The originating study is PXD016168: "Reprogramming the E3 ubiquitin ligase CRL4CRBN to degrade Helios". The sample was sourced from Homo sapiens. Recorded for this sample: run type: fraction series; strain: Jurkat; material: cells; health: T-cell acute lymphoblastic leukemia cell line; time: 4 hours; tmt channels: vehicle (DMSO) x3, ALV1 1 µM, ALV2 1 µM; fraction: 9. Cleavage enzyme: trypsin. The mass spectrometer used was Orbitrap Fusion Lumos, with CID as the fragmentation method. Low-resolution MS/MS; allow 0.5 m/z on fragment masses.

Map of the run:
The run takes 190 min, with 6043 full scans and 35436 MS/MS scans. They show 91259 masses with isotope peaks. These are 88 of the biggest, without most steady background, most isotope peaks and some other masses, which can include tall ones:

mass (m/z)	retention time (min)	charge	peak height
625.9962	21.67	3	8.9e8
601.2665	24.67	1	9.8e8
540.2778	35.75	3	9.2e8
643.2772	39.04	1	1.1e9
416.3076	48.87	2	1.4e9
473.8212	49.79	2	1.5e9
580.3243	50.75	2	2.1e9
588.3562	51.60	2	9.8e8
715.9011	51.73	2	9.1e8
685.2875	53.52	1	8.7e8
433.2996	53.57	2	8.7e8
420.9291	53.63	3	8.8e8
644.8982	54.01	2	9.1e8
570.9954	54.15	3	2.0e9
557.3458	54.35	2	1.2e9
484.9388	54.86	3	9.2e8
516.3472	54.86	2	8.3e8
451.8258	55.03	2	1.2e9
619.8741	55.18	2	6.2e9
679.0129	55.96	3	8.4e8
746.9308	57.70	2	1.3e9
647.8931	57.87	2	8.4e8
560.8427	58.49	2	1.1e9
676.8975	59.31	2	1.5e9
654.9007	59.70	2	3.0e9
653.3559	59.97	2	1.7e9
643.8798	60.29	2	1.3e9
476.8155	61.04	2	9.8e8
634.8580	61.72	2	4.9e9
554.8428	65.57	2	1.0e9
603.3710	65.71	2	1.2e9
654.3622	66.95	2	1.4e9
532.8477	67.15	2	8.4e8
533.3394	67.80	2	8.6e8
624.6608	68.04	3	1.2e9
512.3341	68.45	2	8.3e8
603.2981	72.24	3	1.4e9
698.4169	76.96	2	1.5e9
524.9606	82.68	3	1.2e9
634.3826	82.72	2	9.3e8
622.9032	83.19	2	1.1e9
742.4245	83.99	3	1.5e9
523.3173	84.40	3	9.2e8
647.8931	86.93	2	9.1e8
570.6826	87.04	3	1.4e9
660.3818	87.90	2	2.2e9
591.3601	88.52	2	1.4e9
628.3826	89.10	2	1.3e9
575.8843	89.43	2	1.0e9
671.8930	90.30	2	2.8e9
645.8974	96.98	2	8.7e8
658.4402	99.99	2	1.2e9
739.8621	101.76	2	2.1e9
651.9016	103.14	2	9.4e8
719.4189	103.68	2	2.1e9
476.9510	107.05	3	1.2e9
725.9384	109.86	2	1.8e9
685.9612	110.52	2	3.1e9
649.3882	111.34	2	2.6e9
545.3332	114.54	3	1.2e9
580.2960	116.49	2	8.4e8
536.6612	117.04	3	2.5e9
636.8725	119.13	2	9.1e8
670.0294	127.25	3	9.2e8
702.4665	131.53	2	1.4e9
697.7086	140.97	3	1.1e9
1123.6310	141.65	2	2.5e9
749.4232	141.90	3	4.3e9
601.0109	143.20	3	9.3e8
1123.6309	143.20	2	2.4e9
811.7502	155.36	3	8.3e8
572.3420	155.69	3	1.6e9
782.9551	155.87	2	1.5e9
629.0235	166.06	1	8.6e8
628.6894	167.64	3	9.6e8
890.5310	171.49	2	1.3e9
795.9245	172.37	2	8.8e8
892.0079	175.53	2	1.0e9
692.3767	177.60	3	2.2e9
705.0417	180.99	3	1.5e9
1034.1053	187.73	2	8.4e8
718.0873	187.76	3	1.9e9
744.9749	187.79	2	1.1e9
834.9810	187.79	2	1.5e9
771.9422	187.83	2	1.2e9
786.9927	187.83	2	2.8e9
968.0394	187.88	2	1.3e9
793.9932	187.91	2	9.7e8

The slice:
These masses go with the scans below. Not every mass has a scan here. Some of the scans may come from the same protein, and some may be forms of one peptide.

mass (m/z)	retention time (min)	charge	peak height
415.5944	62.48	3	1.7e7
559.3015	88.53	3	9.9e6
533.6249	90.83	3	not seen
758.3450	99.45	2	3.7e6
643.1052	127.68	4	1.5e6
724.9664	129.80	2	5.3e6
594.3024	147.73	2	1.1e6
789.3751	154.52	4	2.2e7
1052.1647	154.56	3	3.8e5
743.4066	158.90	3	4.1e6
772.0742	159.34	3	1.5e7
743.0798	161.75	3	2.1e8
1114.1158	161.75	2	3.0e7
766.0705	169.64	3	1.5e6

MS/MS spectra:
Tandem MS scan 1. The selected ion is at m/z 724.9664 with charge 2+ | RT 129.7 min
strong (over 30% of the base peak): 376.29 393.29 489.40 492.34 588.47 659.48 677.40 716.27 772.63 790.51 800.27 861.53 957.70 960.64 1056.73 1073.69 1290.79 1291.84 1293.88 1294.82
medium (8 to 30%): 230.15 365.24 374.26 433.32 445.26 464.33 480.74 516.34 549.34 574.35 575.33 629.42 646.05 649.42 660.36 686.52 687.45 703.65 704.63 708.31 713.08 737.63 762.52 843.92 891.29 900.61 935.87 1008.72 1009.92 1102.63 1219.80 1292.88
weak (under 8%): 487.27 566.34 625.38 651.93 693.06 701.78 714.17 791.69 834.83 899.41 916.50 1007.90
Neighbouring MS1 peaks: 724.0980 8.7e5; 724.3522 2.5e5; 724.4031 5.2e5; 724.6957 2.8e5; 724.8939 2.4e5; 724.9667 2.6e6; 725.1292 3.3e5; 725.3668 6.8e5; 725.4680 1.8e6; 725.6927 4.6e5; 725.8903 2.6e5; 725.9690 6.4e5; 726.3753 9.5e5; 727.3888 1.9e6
Best match: (+229.16)-YVGQLAVLK(+229.16) (99%)
Ions assigned:
365.24 a1
376.29 y1
393.29 b1
464.33 a2
489.40 y2
492.34 b2
549.34 b3
588.47 y3
649.42 a4
659.48 y4
677.40 b4
716.27 prec-H2O²⁺
762.52 a5
772.63 y5
790.51 b5
791.69 b5 M+1
861.53 b6
900.61 y6
957.70 y7
960.64 b7
1056.73 y8
1073.69 b8

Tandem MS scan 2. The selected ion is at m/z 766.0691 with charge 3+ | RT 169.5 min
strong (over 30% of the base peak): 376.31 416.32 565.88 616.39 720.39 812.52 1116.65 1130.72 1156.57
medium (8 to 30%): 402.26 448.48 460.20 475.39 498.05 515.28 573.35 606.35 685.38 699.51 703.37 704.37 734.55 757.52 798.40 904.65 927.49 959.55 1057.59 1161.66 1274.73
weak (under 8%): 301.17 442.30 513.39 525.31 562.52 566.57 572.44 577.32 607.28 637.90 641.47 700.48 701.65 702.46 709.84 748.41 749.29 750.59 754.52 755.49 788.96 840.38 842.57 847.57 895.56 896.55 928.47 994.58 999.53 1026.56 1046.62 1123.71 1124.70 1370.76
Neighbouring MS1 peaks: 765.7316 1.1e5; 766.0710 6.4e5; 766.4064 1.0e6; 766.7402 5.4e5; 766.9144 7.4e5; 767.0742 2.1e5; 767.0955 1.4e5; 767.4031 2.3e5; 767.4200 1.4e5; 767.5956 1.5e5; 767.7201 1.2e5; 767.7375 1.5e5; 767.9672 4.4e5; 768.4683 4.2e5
Best match: (+229.16)-ELLNPVVEFVSHPST(-18.01)TC(+57.02)R (25%) / (+229.16)-ELLNPVVEFVSHPSTT(-18.01)C(+57.02)R (25%) / (+229.16)-ELLNPVVEFVSHPS(-18.01)TTC(+57.02)R (25%) / (+229.16)-ELLNPVVEFVS(-18.01)HPSTTC(+57.02)R (10%)
The peaks do not settle the modification site.
Ions assigned (first sequence):
448.48 b6²⁺
498.05 b7²⁺
606.35 y5
607.28 y5 M+1
685.38 y6-H2O or b10²⁺
699.51 b4
700.48 b4 M+1
703.37 y6
704.37 y6 M+1
840.38 y7
847.57 y15-H2O²⁺
895.56 b6
896.55 b6 M+1
927.49 y8
928.47 y8 M+1
994.58 b7
1026.56 y9
1123.71 b8
1124.70 b8 M+1

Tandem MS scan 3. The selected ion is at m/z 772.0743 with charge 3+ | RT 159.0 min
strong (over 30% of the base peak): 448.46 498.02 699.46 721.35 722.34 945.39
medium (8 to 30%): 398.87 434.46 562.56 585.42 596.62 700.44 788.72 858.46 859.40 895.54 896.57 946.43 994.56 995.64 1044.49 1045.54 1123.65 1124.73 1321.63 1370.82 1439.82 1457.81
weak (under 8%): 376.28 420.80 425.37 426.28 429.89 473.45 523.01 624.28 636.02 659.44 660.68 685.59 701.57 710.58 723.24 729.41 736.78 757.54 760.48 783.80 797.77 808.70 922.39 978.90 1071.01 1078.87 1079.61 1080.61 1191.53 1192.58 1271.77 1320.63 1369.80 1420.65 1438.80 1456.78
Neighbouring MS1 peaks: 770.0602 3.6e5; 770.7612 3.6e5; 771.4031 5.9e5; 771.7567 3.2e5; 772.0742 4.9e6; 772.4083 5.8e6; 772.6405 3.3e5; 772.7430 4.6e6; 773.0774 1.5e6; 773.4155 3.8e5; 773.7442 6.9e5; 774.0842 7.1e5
Best match: (+229.16)-ELLNPVVEFVSHPSTTC(+57.02)R (99%)
Ions assigned:
398.87 b5²⁺
429.89 y7²⁺
448.46 b6²⁺
498.02 b7²⁺
523.01 y9²⁺
562.56 b8²⁺
585.42 b3
596.62 y10²⁺
624.28 y5
636.02 b9²⁺
685.59 b10²⁺
699.46 b4
700.44 b4 M+1
710.58 y12²⁺
721.35 y6
722.34 y6 M+1
788.72 b12-H2O²⁺
808.70 y14²⁺
858.46 y7
859.40 y7 M+1
895.54 b6
896.57 b6 M+1
945.39 y8
946.43 y8 M+1
994.56 b7
995.64 b7 M+1
1044.49 y9
1123.65 b8
1191.53 y10
1320.63 y11
1369.80 b10
1438.80 b11-H2O
1439.82 b11-NH3
1456.78 b11

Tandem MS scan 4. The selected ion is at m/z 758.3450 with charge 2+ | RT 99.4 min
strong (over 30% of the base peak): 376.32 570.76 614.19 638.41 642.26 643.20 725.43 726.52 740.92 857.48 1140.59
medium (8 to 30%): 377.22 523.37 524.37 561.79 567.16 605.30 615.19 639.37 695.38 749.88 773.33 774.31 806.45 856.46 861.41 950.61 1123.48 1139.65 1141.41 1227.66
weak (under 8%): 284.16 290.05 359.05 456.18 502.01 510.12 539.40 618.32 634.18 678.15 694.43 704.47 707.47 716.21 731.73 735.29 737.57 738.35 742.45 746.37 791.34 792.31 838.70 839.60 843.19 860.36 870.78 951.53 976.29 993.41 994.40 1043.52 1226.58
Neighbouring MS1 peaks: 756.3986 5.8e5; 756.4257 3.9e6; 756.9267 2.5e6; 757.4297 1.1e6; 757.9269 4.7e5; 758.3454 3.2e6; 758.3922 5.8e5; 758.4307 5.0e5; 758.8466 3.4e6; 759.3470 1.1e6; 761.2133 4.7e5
Best match: EC(+57.02)SPWMSDFK(+229.16) (99%)
Ions assigned:
290.05 b2
359.05 b3-H2O
376.32 y1
456.18 b4-H2O
523.37 y2
570.76 y7²⁺
614.19 y8²⁺
638.41 y3
642.26 b5-H2O
707.47 y4-H2O
725.43 y4
773.33 b6-H2O
791.34 b6
856.46 y5
860.36 b7-H2O
993.41 b8
1139.65 y7
1140.59 b9
1141.41 b9 M+1
1226.58 y8

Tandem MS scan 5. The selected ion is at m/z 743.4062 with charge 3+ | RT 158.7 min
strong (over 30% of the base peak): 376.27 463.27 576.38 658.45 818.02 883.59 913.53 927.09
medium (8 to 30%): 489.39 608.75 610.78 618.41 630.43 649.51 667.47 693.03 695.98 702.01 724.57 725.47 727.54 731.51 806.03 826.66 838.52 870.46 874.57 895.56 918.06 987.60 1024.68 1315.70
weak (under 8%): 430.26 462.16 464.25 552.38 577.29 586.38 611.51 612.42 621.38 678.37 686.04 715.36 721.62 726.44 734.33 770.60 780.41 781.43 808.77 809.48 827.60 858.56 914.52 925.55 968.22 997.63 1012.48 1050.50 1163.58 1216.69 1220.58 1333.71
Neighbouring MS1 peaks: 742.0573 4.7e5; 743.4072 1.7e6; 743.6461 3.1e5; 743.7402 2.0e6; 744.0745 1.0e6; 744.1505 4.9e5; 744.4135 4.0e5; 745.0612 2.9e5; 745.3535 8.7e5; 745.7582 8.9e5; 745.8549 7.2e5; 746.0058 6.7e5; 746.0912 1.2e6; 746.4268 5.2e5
Best match: (+229.16)-TVSLLDEN(+0.98)NVSSYLSK(+229.16) (50%) / (+229.16)-TVSLLDENN(+0.98)VSSYLSK(+229.16) (45%)
The peaks do not settle the modification site.
Ions assigned (first sequence):
376.27 y1
430.26 b2
463.27 y2
464.25 y2 M+1
489.39 a3
576.38 y3
577.29 y3 M+1
608.75 b9²⁺
621.38 y9²⁺
630.43 b4
649.51 b10-H2O²⁺
658.45 b10²⁺
686.04 y10²⁺
693.03 b11-H2O²⁺
702.01 b11²⁺
734.33 y11-H2O²⁺
809.48 y5-NH3
818.02 b13-H2O²⁺
826.66 y5 or b13²⁺
858.56 b6
874.57 b14-H2O²⁺
883.59 b14²⁺
895.56 y6-H2O
913.53 y6
914.52 y6 M+1
918.06 b15-H2O²⁺
927.09 b15²⁺
987.60 b7
1012.48 y7
1216.69 b9
1315.70 b10

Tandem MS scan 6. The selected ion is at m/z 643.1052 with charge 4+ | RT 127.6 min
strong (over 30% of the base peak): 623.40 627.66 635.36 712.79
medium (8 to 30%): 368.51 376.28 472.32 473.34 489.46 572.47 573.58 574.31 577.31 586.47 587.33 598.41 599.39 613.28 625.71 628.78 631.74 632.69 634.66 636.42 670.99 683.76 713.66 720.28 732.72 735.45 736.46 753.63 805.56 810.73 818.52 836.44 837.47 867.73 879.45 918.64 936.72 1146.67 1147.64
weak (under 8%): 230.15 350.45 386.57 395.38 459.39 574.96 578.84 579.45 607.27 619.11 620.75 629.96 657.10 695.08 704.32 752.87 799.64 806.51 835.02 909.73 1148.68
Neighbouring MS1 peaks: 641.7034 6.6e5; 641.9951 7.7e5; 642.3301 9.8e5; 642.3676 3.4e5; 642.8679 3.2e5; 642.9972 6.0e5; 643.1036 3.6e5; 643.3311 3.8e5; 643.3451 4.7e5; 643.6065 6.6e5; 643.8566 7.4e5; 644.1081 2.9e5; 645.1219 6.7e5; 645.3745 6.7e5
Best match: (+229.16)-ELYPGNYK(+229.16)PNVTHYFLR (99%)
Ions assigned:
368.51 y5²⁺
472.32 b2
598.41 y4
635.36 b3
636.42 b3 M+1
712.79 b8²⁺ or b14³⁺
735.45 y5
836.44 y6
867.73 b11²⁺
1146.67 y9

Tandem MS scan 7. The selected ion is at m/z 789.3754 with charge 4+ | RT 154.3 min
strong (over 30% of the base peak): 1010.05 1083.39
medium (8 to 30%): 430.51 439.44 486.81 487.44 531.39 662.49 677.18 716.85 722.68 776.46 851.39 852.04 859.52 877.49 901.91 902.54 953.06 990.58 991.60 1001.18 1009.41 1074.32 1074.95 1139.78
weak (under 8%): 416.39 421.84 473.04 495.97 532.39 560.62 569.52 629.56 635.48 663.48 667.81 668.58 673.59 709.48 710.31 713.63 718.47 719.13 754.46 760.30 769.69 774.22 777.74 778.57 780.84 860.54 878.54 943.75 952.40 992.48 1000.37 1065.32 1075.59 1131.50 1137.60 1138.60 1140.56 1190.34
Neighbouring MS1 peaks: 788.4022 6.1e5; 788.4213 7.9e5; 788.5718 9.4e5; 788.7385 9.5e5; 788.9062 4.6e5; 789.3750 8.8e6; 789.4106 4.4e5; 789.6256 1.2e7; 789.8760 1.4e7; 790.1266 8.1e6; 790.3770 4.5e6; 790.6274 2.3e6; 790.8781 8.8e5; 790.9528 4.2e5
Best match: (+229.16)-STLMNTLFNTTFETEEASHHEAC(+57.02)VR (90%)
Ions assigned:
439.44 b6²⁺
531.39 b3
532.39 b3 M+1
662.49 b4
663.48 b4 M+1
713.63 y12²⁺
722.68 y18³⁺
776.46 b5
851.39 y14²⁺
859.52 b6-H2O
877.49 b6
878.54 b6 M+1
901.91 y15²⁺
952.40 y16²⁺
990.58 b7
991.60 b7 M+1
1009.41 y17²⁺
1083.39 y18²⁺
1137.60 b8
1138.60 b8 M+1
1139.78 y19²⁺
1190.34 y20²⁺

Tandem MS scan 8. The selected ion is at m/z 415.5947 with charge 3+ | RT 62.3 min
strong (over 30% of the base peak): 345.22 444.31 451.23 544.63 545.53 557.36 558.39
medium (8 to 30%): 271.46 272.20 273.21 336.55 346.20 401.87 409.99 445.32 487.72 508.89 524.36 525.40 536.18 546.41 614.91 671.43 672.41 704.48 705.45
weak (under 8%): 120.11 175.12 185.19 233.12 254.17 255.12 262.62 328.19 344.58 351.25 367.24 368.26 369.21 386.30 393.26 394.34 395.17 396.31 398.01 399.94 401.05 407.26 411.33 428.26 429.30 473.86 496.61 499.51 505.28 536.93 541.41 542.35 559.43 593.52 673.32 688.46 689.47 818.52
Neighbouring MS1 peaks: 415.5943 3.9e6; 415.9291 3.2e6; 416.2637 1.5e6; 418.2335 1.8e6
Best match: (+229.16)-DVLFIRPR (99%)
Ions assigned:
120.11 Imm-F
175.12 y1
254.17 y2-H2O
255.12 y2-NH3
271.46 y4²⁺
272.20 y2
345.22 b1
428.26 y3
444.31 b2
451.23 y7²⁺
487.72 b6²⁺
524.36 y4-NH3
536.18 b7²⁺
541.41 y4
557.36 b3
671.43 y5-NH3
688.46 y5
704.48 b4

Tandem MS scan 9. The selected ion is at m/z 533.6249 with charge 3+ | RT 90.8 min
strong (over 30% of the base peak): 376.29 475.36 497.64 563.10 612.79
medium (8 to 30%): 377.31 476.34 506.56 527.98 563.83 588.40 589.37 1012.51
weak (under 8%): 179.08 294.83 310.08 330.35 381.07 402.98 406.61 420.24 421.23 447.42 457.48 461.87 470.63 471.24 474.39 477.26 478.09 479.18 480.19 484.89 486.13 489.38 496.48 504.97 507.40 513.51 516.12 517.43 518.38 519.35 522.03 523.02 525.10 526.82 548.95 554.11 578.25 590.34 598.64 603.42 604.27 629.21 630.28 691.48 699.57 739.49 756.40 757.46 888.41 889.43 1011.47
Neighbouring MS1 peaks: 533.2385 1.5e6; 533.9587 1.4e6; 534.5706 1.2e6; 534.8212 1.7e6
Best match: HEC(+57.02)MAPLTALVK(+229.16) (95%)
Ions assigned:
294.83 y3²⁺
376.29 y1
377.31 y1 M+1
420.24 b7²⁺
461.87 b8-H2O²⁺
470.63 b8²⁺
475.36 y2
476.34 y2 M+1
506.56 b9²⁺
527.98 prec-H2O³⁺
563.10 b10²⁺
588.40 y3
612.79 b11²⁺
1011.47 b9

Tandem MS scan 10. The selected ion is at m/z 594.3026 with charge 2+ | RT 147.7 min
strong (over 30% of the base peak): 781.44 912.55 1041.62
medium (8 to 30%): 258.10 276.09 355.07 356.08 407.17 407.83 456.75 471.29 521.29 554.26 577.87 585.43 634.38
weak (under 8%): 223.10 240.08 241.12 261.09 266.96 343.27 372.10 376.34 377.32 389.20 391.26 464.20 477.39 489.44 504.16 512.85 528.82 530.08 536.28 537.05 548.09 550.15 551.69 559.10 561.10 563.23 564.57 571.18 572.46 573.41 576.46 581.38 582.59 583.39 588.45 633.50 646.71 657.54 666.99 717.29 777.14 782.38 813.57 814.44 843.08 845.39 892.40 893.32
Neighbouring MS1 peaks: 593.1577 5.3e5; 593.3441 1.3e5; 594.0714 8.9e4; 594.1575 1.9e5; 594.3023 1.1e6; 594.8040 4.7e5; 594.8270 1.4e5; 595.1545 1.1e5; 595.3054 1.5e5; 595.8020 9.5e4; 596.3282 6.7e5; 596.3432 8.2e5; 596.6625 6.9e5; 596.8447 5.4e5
Best match: (+229.16)-LQYFMEQ (99%)
Ions assigned:
258.10 y2-H2O
276.09 y2
389.20 y3-H2O
407.17 y3
471.29 b2
554.26 y4
585.43 prec-H2O²⁺
634.38 b3
717.29 y5
781.44 b4
782.38 b4 M+1
845.39 y6
912.55 b5
1041.62 b6

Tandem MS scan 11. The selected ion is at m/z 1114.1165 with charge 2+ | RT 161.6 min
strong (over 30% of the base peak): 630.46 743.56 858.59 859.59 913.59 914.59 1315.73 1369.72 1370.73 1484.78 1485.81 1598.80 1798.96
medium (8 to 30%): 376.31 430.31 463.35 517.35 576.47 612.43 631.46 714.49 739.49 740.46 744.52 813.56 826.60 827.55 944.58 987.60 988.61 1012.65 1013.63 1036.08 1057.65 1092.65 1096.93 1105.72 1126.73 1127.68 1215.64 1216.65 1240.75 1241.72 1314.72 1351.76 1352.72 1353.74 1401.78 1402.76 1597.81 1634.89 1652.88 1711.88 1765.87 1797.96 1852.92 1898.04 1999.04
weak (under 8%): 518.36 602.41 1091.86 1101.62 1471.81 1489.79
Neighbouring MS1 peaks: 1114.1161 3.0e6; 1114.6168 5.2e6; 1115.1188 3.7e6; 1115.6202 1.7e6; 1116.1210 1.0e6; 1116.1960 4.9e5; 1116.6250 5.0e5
Best match: (+229.16)-TVSLLDENNVSSYLSK(+229.16) (99%)
Ions assigned:
376.31 y1
430.31 b2
463.35 y2
517.35 b3
518.36 b3 M+1
576.47 y3
602.41 a4
612.43 b4-H2O
630.46 b4
631.46 b4 M+1
739.49 y4
740.46 y4 M+1
743.56 b5
744.52 b5 M+1
826.60 y5
827.55 y5 M+1
858.59 b6
859.59 b6 M+1
913.59 y6
914.59 y6 M+1
987.60 b7
1012.65 y7
1013.63 y7 M+1
1101.62 b8
1126.73 y8
1215.64 b9
1240.75 y9
1314.72 b10
1351.76 y10-H2O
1352.72 y10-NH3
1353.74 y10-NH3 M+1
1369.72 y10
1401.78 b11
1471.81 b12-NH3
1484.78 y11
1597.81 y12
1634.89 b13-NH3
1797.96 y14

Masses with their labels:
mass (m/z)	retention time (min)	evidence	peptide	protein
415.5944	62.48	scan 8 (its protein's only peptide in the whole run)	(+229.16)-DVLFIRPR	JADE3 (rests on one peptide)
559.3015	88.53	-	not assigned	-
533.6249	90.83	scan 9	HEC(+57.02)MAPLTALVK(+229.16)	PRKDC
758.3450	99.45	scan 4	EC(+57.02)SPWMSDFK(+229.16)	PRKDC
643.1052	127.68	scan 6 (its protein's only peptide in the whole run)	(+229.16)-ELYPGNYK(+229.16)PNVTHYFLR	SIRT3 (rests on one peptide)
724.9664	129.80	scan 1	(+229.16)-YVGQLAVLK(+229.16)	KIF14
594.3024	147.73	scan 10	(+229.16)-LQYFMEQ	PRKDC
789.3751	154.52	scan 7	(+229.16)-STLMNTLFNTTFETEEASHHEAC(+57.02)VR	SEPTIN8
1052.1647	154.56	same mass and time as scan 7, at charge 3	(+229.16)-STLMNTLFNTTFETEEASHHEAC(+57.02)VR	SEPTIN8
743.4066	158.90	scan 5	(+229.16)-TVSLLDEN(+0.98)NVSSYLSK(+229.16) (site uncertain)	PRKDC
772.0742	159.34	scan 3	(+229.16)-ELLNPVVEFVSHPSTTC(+57.02)R	PRKDC
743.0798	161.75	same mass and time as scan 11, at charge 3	(+229.16)-TVSLLDENNVSSYLSK(+229.16)	PRKDC
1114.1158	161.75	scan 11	(+229.16)-TVSLLDENNVSSYLSK(+229.16)	PRKDC
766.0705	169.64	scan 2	(+229.16)-ELLNPVVEFVSHPST(-18.01)TC(+57.02)R (site uncertain)	PRKDC

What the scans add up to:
- Scans 2, 3, 4, 5, 9, 10 and 11: 5 peptides of DNA-dependent protein kinase catalytic subunit (PRKDC, P78527). These scans cover residues 338-344, 2091-2102, 2453-2470, 3303-3318 and 3682-3691 of its 4128 residues.